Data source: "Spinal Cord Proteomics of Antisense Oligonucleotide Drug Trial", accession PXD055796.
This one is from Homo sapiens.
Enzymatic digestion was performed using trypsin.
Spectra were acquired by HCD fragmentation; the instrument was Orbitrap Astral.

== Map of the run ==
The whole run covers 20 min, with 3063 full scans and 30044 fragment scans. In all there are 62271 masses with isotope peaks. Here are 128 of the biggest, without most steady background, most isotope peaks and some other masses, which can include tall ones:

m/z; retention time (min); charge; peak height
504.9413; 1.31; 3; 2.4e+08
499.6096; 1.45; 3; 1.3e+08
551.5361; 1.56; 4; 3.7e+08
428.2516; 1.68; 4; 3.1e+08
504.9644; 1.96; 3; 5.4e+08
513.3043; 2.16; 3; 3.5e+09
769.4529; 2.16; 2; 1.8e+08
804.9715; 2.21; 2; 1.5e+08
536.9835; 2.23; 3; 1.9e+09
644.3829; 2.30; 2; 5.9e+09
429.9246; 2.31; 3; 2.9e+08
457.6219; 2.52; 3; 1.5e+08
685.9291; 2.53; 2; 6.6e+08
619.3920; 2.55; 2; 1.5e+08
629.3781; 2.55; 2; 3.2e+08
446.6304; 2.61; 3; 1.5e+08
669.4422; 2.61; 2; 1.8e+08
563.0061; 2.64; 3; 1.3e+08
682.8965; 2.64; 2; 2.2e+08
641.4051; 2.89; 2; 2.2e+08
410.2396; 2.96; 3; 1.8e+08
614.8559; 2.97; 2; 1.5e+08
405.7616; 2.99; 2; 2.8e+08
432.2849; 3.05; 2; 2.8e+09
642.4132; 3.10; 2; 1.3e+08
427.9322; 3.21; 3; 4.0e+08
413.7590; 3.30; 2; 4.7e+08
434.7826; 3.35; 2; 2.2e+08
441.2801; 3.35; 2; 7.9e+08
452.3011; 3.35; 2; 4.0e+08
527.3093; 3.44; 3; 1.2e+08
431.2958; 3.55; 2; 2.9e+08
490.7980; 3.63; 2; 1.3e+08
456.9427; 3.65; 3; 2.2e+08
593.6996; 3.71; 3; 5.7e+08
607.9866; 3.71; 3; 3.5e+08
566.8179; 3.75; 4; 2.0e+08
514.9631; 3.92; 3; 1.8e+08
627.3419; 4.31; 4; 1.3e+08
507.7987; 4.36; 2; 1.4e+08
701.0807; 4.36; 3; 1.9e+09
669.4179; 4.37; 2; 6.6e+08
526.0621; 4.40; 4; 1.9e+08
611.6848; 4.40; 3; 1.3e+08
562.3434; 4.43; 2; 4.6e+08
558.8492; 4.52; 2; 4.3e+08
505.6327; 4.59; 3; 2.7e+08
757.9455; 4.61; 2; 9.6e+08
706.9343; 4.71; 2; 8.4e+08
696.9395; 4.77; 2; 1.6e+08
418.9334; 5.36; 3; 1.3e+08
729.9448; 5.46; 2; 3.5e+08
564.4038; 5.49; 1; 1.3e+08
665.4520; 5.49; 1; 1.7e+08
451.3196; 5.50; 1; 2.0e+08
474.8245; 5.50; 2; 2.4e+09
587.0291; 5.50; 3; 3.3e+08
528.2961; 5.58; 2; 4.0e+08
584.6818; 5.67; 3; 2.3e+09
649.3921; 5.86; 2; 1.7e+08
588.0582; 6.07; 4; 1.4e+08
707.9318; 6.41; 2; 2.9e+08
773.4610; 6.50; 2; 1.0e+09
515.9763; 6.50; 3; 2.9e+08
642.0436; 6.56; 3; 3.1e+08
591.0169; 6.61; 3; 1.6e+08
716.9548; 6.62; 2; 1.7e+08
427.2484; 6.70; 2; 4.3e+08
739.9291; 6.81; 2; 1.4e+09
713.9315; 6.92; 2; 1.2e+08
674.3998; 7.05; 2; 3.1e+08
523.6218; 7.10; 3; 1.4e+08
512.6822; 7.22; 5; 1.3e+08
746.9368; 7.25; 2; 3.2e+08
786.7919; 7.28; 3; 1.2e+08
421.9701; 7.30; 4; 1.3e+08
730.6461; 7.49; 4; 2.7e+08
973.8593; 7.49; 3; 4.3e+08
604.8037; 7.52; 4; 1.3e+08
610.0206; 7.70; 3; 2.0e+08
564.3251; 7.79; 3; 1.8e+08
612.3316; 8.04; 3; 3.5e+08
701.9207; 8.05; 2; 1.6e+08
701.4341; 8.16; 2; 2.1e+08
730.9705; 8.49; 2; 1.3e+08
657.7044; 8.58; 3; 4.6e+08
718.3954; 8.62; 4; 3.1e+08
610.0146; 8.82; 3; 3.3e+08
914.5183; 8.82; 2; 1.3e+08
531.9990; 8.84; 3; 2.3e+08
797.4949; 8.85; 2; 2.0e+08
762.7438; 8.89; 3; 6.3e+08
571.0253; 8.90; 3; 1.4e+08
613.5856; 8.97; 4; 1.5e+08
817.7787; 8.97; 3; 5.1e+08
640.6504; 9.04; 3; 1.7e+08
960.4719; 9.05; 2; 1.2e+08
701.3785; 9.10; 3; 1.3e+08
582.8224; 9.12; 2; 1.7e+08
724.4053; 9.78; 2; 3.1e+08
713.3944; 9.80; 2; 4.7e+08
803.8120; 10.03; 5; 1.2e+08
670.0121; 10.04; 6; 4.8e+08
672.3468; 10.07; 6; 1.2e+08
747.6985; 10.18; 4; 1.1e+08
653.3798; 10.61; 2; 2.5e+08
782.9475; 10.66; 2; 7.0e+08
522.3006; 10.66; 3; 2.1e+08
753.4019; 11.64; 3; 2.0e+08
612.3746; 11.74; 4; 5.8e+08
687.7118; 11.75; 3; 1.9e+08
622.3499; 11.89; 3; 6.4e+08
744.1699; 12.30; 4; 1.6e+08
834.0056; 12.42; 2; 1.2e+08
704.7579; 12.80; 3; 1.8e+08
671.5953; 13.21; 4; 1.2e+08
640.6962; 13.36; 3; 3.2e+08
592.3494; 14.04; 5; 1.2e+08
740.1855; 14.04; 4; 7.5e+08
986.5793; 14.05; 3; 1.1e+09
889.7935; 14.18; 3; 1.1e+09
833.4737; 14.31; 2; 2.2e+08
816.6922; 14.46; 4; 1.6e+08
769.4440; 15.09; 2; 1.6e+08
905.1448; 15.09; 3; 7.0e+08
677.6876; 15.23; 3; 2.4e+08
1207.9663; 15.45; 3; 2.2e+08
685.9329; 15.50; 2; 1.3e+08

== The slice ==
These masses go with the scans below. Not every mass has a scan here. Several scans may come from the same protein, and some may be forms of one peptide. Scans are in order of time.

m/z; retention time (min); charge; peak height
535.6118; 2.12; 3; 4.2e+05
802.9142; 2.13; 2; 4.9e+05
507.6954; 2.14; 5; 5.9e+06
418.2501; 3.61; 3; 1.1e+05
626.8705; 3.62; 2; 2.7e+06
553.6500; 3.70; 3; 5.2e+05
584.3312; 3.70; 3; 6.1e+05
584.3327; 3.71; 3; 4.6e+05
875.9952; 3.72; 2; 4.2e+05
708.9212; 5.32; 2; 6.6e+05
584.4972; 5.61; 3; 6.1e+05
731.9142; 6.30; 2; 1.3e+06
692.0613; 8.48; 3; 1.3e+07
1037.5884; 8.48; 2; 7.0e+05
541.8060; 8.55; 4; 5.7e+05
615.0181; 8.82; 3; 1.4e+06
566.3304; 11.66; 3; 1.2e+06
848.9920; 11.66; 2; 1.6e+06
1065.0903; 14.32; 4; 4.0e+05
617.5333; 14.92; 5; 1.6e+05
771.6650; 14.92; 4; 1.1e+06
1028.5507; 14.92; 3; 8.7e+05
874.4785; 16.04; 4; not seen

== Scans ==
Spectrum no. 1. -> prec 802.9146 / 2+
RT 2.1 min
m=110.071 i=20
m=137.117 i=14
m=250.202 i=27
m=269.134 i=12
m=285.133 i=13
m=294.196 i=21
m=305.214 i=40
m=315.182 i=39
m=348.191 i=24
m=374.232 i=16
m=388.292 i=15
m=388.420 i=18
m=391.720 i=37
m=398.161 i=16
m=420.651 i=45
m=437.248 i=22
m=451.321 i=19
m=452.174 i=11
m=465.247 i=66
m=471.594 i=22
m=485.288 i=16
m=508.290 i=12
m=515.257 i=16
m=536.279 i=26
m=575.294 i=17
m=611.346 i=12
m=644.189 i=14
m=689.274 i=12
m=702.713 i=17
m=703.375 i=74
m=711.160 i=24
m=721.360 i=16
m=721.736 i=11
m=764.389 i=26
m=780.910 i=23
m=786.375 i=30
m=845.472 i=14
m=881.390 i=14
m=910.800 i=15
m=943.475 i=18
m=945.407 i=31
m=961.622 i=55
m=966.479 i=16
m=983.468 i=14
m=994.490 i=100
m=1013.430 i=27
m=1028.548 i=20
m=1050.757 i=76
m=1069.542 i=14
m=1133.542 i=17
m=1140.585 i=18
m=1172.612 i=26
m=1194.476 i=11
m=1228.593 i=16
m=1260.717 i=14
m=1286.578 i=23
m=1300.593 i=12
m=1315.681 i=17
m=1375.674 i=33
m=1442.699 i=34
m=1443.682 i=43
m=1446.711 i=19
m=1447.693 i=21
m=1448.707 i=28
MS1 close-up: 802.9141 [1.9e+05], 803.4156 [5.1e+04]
Candidates, best first: {"[TMTpro]-C[Carbamidomethyl]AQGC[Carbamidomethyl]IC[Carbamidomethyl]K[TMTpro]": "99%"}
Ions assigned: 994.490 b6, 465.247 b1, 305.214 intact tag, 536.279 b2, 437.248 a1, 451.321 y1, 1140.585 y7, 966.479 a6, 721.360 b4, 1069.542 y6, 881.390 b5, 611.346 y2, 508.290 a2

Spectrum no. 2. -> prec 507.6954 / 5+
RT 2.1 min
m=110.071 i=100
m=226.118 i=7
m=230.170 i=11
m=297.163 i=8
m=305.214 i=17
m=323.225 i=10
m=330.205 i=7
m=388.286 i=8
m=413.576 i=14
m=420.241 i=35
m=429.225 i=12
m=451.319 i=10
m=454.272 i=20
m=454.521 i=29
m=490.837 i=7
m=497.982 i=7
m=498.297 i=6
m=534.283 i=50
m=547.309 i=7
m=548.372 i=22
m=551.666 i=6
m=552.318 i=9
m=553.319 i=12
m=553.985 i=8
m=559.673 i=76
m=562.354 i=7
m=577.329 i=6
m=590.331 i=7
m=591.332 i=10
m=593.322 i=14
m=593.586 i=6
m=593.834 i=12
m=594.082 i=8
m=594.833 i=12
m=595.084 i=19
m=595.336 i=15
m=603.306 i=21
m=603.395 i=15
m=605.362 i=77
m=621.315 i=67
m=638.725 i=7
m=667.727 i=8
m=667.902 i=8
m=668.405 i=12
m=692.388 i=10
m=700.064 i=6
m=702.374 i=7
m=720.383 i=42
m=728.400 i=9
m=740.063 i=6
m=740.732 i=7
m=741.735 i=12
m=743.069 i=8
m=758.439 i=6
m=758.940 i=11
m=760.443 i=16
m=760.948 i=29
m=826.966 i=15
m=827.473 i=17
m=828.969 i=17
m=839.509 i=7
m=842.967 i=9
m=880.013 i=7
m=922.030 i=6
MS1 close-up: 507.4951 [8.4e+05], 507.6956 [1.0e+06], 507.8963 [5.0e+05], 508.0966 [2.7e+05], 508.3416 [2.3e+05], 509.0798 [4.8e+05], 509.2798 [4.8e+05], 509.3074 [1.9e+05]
Candidates, best first: {"[TMTpro]-DNSVHWERPQK[TMTpro]PK[TMTpro] isolated at M+1": "99%"}
Ions assigned: 110.071 imm H, 605.362 y9(3+), 559.673 y8(3+), 621.315 b3, 534.283 b2, 720.383 b4, 420.241 b1, 548.372 y2, 603.306 b3-18, 305.214 intact tag, 603.395 y5(2+), 593.322 a3, 429.225 b5(2+), 692.388 a4, 451.319 y1, 702.374 b4-18, 490.837 y3(2+), 226.118 int. PQ

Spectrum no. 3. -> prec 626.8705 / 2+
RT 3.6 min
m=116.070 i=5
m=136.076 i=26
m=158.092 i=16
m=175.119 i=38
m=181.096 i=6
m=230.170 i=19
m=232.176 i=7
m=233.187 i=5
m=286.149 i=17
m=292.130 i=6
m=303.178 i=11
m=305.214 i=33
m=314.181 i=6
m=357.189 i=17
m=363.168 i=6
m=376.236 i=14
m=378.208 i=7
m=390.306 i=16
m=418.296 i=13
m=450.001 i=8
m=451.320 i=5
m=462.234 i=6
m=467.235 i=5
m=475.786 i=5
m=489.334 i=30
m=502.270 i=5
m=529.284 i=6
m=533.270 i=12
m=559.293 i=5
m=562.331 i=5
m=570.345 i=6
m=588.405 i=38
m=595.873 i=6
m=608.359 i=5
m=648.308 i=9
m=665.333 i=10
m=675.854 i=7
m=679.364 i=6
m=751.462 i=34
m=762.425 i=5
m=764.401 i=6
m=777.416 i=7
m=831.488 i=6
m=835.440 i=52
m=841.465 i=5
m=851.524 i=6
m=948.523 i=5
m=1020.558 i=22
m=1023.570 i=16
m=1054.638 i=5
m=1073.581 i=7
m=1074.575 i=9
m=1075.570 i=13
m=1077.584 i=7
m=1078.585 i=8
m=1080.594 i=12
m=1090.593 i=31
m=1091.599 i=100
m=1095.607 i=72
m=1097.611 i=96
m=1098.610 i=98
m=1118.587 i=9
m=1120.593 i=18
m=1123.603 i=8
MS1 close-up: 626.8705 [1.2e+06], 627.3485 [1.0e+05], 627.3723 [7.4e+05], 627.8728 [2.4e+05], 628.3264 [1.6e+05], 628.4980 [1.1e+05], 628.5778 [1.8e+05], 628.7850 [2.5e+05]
Candidates, best first: {"[TMTpro]-LAVYQAGAR": "99%"}
Ions assigned: 835.440 y8, 175.119 y1, 588.405 b3, 751.462 b4, 305.214 intact tag, 489.334 b2, 136.076 imm Y, 286.149 y3-17, 357.189 y4-17, 390.306 a1, 158.092 y1-17, 418.296 b1, 303.178 y3, 665.333 y6, 648.308 y6-17, 764.401 y7, 462.234 int. AVYQ, 363.168 int. YQA, 502.270 y5

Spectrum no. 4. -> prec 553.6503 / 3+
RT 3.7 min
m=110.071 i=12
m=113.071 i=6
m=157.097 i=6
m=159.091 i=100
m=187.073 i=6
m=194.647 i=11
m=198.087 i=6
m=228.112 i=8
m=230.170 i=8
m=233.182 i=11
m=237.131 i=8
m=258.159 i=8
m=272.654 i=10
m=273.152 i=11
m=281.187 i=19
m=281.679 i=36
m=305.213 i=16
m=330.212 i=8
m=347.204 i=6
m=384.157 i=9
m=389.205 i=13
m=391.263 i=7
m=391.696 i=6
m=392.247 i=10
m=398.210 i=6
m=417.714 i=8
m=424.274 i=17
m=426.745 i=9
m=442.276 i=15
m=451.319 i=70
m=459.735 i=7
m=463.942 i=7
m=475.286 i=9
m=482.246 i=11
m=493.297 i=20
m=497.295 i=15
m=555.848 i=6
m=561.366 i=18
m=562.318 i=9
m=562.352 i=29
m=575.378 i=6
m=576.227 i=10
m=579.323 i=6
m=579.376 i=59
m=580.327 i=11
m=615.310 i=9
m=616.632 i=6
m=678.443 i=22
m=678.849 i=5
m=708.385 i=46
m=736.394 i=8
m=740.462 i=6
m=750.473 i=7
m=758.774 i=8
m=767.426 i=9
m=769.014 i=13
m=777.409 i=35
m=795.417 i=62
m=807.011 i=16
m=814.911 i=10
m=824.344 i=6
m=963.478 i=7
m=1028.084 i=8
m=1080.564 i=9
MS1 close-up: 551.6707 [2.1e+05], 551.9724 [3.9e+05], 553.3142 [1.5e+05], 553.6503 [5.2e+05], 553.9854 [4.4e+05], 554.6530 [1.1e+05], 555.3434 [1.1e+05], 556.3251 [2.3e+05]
Candidates, best first: {"[TMTpro]-STSQSWVQK[TMTpro]": "99%"}
Ions assigned: 159.091 imm W, 451.319 y1, 795.417 b5, 579.376 y2, 708.385 b4, 281.679 y2-17(2+), 777.409 b5-18, 562.352 y2-17, 678.443 y3, 493.297 b2, 561.366 y2-18, 305.213 intact tag, 580.327 b3, 392.247 b1, 562.318 b3-18, 475.286 b2-18, 767.426 a5, 1080.564 b7, 963.478 b6-18

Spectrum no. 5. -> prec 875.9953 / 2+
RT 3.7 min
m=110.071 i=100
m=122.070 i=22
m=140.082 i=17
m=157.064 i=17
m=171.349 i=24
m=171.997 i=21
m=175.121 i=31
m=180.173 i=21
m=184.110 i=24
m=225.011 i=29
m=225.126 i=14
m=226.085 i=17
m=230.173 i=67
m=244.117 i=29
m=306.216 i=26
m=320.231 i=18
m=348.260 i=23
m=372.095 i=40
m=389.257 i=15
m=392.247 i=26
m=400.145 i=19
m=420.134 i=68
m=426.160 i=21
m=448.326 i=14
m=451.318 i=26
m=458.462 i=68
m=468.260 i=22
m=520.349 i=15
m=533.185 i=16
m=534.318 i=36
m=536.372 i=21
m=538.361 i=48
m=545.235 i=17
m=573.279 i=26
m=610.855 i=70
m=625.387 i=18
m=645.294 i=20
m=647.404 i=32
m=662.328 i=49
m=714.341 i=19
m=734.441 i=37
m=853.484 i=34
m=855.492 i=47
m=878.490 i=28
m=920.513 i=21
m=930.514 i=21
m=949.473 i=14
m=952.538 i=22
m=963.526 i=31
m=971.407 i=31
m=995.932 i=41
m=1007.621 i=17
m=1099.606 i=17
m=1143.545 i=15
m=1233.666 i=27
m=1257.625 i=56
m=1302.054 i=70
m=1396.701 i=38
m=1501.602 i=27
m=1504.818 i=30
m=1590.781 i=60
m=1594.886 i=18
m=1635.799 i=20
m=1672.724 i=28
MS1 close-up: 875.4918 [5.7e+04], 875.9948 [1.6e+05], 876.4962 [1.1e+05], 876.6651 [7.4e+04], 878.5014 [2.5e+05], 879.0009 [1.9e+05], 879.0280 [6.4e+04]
Candidates, best first: {"[TMTpro]-TIQSSGTFSSK[TMTpro]": "85%", "something else": "15%"}
Ions assigned: 538.361 y2, 855.492 y5-18, 734.441 b4, 647.404 b3, 878.490 b6, 451.318 y1, 930.514 y6, 625.387 y3, 520.349 y2-18

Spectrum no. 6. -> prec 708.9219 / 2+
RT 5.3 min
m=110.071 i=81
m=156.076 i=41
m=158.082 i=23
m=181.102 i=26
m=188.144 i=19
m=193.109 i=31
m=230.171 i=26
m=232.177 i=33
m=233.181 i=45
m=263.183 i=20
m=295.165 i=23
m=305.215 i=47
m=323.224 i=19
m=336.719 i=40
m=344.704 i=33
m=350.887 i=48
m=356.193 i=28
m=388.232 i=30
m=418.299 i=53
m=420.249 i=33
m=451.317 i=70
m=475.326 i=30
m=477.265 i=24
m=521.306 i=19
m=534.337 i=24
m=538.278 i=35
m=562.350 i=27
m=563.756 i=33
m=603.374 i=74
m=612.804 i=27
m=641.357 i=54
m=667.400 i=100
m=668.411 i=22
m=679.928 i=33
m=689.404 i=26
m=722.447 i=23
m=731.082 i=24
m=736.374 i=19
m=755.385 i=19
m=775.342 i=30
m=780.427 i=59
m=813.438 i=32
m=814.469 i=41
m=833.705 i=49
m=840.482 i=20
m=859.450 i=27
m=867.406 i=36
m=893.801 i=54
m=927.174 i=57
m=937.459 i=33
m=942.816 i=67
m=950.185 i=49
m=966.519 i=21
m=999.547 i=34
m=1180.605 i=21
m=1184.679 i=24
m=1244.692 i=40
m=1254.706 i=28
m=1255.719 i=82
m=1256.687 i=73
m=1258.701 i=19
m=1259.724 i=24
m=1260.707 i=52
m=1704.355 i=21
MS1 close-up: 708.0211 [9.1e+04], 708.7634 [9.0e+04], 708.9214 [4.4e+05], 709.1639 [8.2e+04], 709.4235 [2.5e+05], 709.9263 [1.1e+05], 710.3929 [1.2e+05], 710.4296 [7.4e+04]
Candidates, best first: {"[TMTpro]-LGQFSEK[TMTpro]": "95%"}
Ions assigned: 667.400 y3, 603.374 b3, 451.317 y1, 418.299 b1, 305.215 intact tag, 814.469 y4, 999.547 y6, 475.326 b2, 562.350 y2-18, 966.519 b6

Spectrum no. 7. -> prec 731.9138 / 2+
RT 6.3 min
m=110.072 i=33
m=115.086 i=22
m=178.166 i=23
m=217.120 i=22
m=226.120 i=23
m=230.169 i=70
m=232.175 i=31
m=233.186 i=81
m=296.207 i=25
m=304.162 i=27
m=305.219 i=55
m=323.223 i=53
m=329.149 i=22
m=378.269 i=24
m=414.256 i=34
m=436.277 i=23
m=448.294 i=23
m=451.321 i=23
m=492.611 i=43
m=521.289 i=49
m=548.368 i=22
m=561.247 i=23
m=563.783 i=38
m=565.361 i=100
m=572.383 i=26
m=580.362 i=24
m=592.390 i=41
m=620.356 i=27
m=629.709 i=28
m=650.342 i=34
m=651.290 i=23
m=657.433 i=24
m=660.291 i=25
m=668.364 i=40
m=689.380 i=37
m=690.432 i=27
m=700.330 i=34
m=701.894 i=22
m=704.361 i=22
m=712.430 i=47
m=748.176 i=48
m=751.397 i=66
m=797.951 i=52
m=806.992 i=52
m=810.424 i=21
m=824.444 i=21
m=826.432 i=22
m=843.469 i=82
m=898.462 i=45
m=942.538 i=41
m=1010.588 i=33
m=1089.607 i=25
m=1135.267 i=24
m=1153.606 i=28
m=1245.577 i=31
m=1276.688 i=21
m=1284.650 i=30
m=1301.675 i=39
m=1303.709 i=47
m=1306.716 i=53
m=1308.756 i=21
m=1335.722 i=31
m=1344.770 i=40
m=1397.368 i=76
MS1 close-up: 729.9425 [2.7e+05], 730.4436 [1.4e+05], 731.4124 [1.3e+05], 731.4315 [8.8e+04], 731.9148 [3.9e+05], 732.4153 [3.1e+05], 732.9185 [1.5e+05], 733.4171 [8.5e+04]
Candidates, best first: {"[TMTpro]-TDVMFGGK[TMTpro]": "98%"}
Ions assigned: 565.361 y3, 843.469 y5, 751.397 b4, 521.289 b2, 712.430 y4, 898.462 b5, 942.538 y6, 620.356 b3, 378.269 a1, 451.321 y1

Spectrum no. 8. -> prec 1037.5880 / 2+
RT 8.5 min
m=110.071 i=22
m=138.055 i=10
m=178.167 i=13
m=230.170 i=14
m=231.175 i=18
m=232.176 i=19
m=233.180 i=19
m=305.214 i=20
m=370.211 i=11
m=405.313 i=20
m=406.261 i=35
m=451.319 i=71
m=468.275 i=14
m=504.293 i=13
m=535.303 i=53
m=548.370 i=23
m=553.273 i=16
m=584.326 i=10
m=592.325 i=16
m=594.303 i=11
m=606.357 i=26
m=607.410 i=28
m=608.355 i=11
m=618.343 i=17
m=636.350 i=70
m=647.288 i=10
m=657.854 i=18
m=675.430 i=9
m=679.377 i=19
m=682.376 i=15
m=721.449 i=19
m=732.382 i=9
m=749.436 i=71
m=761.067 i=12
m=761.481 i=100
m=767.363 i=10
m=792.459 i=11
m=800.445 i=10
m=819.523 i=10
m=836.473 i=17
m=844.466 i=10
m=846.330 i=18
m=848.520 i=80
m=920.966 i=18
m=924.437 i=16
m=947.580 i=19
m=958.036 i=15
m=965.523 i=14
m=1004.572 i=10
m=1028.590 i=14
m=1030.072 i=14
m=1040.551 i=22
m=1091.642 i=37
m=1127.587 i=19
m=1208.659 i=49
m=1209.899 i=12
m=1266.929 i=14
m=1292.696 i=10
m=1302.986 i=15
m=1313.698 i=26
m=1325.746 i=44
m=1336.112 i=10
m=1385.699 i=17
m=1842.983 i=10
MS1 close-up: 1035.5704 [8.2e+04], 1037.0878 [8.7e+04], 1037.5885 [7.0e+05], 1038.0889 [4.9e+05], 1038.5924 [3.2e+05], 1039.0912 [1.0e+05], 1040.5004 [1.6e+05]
Candidates, best first: {"[TMTpro]-TETISFGSVSPGGVK[TMTpro]": "99%"}
Ions assigned: 761.481 y5, 848.520 y6, 451.319 y1, 749.436 b4, 636.350 b3, 535.303 b2, 1208.659 b9-18, 1325.746 y11, 1091.642 y9, 406.261 b1, 607.410 y3, 1313.698 b10, 1040.551 b7, 305.214 intact tag, 1127.587 b8, 947.580 y7, 836.473 b5, 618.343 b3-18, 965.523 b6-18, 1028.590 parent-18(2+), 608.355 a3

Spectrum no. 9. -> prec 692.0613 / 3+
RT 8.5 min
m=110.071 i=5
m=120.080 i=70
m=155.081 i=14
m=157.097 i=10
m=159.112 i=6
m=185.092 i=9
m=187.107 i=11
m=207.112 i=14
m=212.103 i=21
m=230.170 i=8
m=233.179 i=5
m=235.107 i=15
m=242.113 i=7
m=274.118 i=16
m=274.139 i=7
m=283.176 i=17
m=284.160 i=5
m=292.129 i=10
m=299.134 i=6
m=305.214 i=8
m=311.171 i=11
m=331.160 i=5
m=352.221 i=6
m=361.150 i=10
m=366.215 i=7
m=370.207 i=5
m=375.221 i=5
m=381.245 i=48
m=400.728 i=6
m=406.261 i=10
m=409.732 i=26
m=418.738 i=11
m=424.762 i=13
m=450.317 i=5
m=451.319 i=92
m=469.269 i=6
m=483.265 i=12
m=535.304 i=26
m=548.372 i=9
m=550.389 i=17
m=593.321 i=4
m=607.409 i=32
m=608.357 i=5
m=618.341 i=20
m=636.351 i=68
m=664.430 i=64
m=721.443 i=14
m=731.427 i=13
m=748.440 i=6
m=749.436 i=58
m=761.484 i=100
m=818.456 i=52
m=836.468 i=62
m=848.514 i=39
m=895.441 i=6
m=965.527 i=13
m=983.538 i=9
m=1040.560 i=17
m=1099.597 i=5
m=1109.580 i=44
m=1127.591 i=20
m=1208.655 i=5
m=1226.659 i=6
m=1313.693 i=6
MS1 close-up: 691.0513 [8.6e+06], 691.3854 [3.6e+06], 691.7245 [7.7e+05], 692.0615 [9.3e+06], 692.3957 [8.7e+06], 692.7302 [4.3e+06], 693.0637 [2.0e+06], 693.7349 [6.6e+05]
The same neutral mass as scan 8, at another charge and at about the same time. The peaks in common include that scan's b5, b7, b8, b10, y1, y3, y5 and y6.
Candidates, best first: {"[TMTpro]-TETISFGSVSPGGVK[TMTpro]": "99%"}
Ions assigned: 761.484 y5, 451.319 y1, 120.080 imm F, 636.351 b3, 664.430 y4, 836.468 b5, 749.436 b4, 818.456 b5-18, 381.245 y5(2+), 1109.580 b8-18, 848.514 y6, 607.409 y3, 535.304 b2, 212.103 int. PGG, 1127.591 b8, 618.341 b3-18, 550.389 y2, 1040.560 b7, 274.118 int. SFG-18, 235.107 int. SF, 155.081 int. PG, 721.443 a4, 207.112 int. SF-28, 424.762 y6(2+), 965.527 b6-18, 731.427 b4-18, 311.171 int. PGGV, 187.107 int. SV, 406.261 b1, 292.129 int. SFG, 157.097 int. GV, 185.092 int. SP, 983.538 b6, 305.214 intact tag, 242.113 int. SPG, 274.139 int. SVS, 159.112 int. SV-28, 1226.659 b9, 299.134 int. SPGG, 1313.693 b10, 284.160 int. VSP, 1099.597 a8, 331.160 int. GSVS, 608.357 a3, 1208.655 b9-18

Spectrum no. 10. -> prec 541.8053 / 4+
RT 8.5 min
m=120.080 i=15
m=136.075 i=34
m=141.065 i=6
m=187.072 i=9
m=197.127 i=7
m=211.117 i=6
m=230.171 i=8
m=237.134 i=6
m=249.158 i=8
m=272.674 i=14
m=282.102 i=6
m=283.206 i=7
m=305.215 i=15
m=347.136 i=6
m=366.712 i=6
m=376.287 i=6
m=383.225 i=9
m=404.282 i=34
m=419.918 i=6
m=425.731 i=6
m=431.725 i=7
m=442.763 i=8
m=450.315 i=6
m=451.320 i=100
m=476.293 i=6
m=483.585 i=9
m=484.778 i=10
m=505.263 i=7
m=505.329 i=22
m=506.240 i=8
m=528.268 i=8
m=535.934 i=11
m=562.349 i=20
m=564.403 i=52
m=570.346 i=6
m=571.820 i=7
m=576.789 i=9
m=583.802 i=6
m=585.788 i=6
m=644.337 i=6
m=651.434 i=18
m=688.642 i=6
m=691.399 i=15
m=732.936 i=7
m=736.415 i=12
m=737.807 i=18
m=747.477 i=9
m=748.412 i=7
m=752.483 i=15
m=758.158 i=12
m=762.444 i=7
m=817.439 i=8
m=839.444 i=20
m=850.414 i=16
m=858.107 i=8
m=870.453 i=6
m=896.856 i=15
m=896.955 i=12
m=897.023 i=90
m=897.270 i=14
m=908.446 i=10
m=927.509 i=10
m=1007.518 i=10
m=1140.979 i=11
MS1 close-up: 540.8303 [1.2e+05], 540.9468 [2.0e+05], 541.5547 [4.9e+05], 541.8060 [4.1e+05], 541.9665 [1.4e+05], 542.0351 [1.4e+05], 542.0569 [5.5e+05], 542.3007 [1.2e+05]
Candidates, best first: {"[TMTpro]-VTGEGC[Carbamidomethyl]VYLQTSLK[TMTpro] isolated at M+1": "99%"}
Ions assigned: 451.320 y1, 564.403 y2, 404.282 b1, 136.075 imm Y, 505.329 b2, 562.349 b3, 651.434 y3, 691.399 b4, 305.215 intact tag, 752.483 y4, 1007.518 b7, 908.446 b6, 748.412 b5, 376.287 a1

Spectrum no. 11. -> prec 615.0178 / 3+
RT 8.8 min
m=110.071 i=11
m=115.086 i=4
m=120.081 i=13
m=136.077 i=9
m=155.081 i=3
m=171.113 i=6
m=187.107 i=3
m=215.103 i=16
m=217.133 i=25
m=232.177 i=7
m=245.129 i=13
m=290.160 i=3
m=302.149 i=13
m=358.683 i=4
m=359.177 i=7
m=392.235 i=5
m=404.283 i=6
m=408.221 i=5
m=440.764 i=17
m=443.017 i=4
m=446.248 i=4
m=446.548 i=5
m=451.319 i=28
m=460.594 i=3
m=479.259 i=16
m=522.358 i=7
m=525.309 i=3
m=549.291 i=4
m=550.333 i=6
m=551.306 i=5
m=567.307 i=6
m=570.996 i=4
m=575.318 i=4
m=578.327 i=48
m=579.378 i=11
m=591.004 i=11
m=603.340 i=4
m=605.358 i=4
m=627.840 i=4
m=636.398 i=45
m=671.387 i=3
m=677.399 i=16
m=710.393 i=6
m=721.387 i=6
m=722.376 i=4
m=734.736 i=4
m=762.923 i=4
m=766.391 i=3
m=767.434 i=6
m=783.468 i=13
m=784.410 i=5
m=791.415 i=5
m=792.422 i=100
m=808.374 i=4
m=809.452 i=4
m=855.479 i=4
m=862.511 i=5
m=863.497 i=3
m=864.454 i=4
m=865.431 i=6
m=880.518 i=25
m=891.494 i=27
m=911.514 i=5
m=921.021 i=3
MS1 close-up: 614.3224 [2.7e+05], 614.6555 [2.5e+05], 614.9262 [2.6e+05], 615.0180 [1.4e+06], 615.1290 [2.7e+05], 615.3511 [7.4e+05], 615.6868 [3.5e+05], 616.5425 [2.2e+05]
Candidates, best first: unassigned

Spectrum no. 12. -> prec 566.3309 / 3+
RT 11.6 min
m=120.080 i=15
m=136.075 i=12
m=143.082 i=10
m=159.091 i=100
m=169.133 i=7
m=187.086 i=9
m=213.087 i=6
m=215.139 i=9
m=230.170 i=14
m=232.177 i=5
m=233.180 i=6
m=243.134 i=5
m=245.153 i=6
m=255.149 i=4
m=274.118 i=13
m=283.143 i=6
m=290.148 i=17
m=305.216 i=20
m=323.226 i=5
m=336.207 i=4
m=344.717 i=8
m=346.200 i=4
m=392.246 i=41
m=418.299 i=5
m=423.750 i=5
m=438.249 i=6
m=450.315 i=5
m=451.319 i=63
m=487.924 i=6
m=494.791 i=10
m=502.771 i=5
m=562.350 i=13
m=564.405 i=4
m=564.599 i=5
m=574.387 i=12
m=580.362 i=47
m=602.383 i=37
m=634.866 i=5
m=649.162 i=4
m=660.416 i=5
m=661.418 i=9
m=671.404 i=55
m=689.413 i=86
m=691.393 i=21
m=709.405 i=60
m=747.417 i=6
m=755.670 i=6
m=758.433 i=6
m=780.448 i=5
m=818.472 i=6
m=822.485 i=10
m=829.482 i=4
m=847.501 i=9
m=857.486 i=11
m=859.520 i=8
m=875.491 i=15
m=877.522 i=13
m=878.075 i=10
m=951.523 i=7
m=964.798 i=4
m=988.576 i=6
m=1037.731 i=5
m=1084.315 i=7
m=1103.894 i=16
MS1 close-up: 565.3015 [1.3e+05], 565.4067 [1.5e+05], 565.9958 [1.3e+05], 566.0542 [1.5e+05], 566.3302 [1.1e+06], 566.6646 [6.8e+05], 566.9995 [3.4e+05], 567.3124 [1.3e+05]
Candidates, best first: {"[TMTpro]-SPLSWIEEK[TMTpro]": "99%"}
Ions assigned: 159.091 imm W, 689.413 b4, 451.319 y1, 709.405 y3, 671.404 b4-18, 580.362 y2, 392.246 b1, 602.383 b3, 691.393 y3-18, 305.216 intact tag, 875.491 b5, 274.118 int. SW, 562.350 y2-18, 574.387 a3, 857.486 b5-18, 822.485 y4, 847.501 a5, 215.139 int. IE-28, 661.418 a4, 988.576 b6, 243.134 int. IE, 346.200 y3-18(2+)

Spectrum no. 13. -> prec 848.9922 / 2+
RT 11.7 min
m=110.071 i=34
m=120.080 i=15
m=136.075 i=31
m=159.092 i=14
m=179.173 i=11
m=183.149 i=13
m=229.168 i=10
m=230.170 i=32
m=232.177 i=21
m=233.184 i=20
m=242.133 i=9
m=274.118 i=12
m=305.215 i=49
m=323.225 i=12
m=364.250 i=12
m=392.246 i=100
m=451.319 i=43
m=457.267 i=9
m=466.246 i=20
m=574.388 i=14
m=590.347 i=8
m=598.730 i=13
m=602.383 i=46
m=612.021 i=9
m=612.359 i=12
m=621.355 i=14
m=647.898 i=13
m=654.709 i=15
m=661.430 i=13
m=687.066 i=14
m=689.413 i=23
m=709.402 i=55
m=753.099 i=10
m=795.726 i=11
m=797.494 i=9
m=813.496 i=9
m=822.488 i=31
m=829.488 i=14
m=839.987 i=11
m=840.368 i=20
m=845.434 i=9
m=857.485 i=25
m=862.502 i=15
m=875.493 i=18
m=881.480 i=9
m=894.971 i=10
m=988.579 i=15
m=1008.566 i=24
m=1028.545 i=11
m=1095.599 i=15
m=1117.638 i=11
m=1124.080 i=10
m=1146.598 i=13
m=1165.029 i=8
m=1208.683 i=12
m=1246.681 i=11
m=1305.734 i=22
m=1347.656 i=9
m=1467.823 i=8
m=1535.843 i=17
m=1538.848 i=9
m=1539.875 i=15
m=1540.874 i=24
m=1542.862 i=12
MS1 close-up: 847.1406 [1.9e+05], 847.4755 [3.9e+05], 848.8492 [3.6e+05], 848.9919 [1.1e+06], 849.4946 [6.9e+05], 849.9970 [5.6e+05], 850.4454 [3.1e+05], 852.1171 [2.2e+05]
Same neutral mass as scan 12, in a different charge state and at about the same time. Recurring here: that scan's b1, b3, b4, b5, b6, y1, y3 and y4.
Candidates, best first: {"[TMTpro]-SPLSWIEEK[TMTpro]": "99%"}
Ions assigned: 392.246 b1, 709.402 y3, 305.215 intact tag, 602.383 b3, 451.319 y1, 822.488 y4, 857.485 b5-18, 1008.566 y5, 689.413 b4, 1305.734 y8, 875.493 b5, 988.579 b6, 1095.599 y6, 159.092 imm W, 574.388 a3, 274.118 int. SW, 1208.683 y7, 364.250 a1, 839.987 parent-18(2+)

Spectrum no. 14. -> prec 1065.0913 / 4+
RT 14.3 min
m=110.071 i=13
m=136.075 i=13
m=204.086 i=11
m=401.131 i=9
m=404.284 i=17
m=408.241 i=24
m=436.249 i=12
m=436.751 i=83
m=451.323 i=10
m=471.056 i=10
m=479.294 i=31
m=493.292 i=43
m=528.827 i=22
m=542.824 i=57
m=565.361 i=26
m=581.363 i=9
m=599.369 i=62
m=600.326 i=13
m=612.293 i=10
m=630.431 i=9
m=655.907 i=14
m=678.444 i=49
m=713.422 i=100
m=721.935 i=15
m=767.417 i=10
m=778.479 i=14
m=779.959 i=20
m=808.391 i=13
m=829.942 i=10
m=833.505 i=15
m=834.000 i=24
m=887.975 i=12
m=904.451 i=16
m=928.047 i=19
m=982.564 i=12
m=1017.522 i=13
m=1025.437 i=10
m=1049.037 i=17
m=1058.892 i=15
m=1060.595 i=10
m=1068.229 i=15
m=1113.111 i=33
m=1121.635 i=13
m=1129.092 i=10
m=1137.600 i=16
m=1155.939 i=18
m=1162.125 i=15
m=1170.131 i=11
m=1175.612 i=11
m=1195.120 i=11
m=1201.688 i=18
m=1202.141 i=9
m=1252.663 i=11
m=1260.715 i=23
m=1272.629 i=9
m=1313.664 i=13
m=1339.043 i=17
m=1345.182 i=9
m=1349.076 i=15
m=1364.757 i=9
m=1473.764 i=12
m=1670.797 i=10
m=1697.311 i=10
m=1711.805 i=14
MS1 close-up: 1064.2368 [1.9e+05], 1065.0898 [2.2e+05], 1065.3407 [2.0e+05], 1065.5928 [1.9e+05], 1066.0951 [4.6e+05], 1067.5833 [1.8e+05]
Candidates, best first: {"[TMTpro]-IYPHGLVLLDLQSYDGDAQGK[TMTpro]EEIDSILNK[TMTpro] isolated at M+1": "99%"}
Ions assigned: 713.422 b10(2+), 436.751 b5(2+), 599.369 b8(2+), 542.824 b7(2+), 678.444 y3, 493.292 b6(2+), 1113.111 y15(2+), 565.361 y2, 408.241 b4(2+), 834.000 b12(2+), 1155.939 b26(3+), 1162.125 y16-17(2+), 655.907 b9(2+), 110.071 imm H, 136.075 imm Y, 982.564 y12-18(2+), 1473.764 y21(2+), 451.323 y1, 1060.595 parent-17(4+), 1129.092 b18-18(2+), 1364.757 y9, 1202.141 b19(2+), 581.363 b2

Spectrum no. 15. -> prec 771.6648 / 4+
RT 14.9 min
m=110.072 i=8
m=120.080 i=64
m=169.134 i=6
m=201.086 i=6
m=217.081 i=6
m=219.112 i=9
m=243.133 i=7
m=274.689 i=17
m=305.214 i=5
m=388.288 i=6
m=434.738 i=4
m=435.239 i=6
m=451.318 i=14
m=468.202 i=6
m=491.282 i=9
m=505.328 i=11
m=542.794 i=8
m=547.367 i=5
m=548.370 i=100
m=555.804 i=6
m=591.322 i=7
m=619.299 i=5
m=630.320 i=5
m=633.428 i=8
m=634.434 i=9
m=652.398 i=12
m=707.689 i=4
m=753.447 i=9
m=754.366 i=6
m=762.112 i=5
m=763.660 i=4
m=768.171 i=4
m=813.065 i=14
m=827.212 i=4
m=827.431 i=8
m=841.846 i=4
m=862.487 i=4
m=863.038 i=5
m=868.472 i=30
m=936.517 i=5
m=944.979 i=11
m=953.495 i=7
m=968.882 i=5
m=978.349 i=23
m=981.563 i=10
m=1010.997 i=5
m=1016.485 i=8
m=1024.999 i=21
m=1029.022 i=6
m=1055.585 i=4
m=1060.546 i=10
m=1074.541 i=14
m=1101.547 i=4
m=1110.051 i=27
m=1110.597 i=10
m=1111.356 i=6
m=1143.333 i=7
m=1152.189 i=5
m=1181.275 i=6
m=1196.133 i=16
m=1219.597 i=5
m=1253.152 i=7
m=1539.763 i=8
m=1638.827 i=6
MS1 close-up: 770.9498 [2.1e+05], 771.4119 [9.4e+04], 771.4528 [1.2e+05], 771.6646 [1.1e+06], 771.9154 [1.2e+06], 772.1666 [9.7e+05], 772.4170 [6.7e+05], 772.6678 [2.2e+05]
Candidates, best first: {"[TMTpro]-SLFTDLEAENDVLHC[Carbamidomethyl]VAFAVPK[TMTpro]": "99%"}
Ions assigned: 548.370 y2, 120.080 imm F, 868.472 b5, 1110.051 b17(2+), 1024.999 b15(2+), 274.689 y2(2+), 1074.541 b16(2+), 451.318 y1, 652.398 b3, 505.328 b2, 944.979 b14(2+), 1110.597 b7, 981.563 b6, 753.447 b4, 219.112 int. AF, 110.072 imm H, 1016.485 b15-17(2+), 1539.763 b11, 243.133 int. LE, 1638.827 b12, 217.081 int. TD, 201.086 int. EA, 468.202 int. HC[Carbamidomethyl]VA, 305.214 intact tag, 1101.547 b17-17(2+)

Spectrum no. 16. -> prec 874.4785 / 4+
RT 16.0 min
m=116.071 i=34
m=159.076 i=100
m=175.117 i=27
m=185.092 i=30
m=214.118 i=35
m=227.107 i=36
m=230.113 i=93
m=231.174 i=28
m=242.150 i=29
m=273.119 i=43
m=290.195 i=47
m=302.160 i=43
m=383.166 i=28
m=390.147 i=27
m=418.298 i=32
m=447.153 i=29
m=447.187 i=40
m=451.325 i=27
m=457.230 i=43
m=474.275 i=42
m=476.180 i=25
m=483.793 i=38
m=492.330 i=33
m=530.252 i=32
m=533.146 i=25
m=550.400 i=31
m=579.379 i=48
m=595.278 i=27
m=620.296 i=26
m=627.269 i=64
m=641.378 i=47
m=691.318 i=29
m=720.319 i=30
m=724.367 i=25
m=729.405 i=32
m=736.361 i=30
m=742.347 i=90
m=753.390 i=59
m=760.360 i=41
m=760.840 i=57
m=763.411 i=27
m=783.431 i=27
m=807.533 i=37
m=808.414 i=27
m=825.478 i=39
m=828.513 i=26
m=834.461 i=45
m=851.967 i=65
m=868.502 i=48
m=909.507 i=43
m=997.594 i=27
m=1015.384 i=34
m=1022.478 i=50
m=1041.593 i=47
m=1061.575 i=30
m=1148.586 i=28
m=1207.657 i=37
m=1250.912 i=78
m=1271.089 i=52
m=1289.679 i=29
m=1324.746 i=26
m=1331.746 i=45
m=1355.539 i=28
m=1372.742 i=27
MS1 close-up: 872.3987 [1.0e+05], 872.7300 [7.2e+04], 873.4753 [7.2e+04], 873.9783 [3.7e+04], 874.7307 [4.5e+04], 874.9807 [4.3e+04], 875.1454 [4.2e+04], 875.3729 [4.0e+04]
Candidates, best first: no peptide assigned

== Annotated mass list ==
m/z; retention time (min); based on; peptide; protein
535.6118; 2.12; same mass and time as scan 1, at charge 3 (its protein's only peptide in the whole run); [TMTpro]-C[Carbamidomethyl]AQGC[Carbamidomethyl]IC[Carbamidomethyl]K[TMTpro]; MT2A (or a close relative) (rests on one peptide)
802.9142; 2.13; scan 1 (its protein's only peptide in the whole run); [TMTpro]-C[Carbamidomethyl]AQGC[Carbamidomethyl]IC[Carbamidomethyl]K[TMTpro]; MT2A (or a close relative) (rests on one peptide)
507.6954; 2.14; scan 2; [TMTpro]-DNSVHWERPQK[TMTpro]PK[TMTpro] isolated at M+1; A2M
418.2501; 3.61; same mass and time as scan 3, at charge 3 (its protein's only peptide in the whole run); [TMTpro]-LAVYQAGAR; APOE (rests on one peptide)
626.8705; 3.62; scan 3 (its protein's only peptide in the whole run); [TMTpro]-LAVYQAGAR; APOE (rests on one peptide)
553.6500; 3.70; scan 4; [TMTpro]-STSQSWVQK[TMTpro]; EPB41L3
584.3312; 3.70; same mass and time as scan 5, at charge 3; [TMTpro]-TIQSSGTFSSK[TMTpro]; A2M
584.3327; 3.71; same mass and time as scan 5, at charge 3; [TMTpro]-TIQSSGTFSSK[TMTpro]; A2M
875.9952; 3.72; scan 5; [TMTpro]-TIQSSGTFSSK[TMTpro]; A2M
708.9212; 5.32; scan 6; [TMTpro]-LGQFSEK[TMTpro]; BLVRA
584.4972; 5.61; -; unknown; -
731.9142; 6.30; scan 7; [TMTpro]-TDVMFGGK[TMTpro]; AHCYL1
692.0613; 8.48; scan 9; [TMTpro]-TETISFGSVSPGGVK[TMTpro]; EPB41L3
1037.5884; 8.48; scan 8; [TMTpro]-TETISFGSVSPGGVK[TMTpro]; EPB41L3
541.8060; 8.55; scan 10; [TMTpro]-VTGEGC[Carbamidomethyl]VYLQTSLK[TMTpro] isolated at M+1; A2M
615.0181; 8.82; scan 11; unknown; -
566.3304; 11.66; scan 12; [TMTpro]-SPLSWIEEK[TMTpro]; BLVRA
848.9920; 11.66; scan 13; [TMTpro]-SPLSWIEEK[TMTpro]; BLVRA
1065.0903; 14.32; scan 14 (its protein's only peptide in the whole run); [TMTpro]-IYPHGLVLLDLQSYDGDAQGK[TMTpro]EEIDSILNK[TMTpro] isolated at M+1; SMS (rests on one peptide)
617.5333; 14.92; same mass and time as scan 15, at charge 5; [TMTpro]-SLFTDLEAENDVLHC[Carbamidomethyl]VAFAVPK[TMTpro]; A2M
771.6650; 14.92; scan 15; [TMTpro]-SLFTDLEAENDVLHC[Carbamidomethyl]VAFAVPK[TMTpro]; A2M
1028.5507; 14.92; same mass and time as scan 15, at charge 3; [TMTpro]-SLFTDLEAENDVLHC[Carbamidomethyl]VAFAVPK[TMTpro]; A2M
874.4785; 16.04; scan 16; unknown; -

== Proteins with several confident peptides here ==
- Scans 2, 5, 10 and 15: 4 peptides of Alpha-2-macroglobulin (A2M, P01023). These scans cover residues 72-93, 1178-1190, 1279-1289 and 1316-1329 of its 1474 residues.
- Scans 4, 8 and 9: 2 peptides of Band 4.1-like protein 3 (EPB41L3, Q9Y2J2). These scans cover residues 817-825 and 953-967 of its 1087 residues.
- Scans 6, 12 and 13: 2 peptides of Biliverdin reductase A (BLVRA, P53004). These scans cover residues 211-219 and 263-269 of its 296 residues.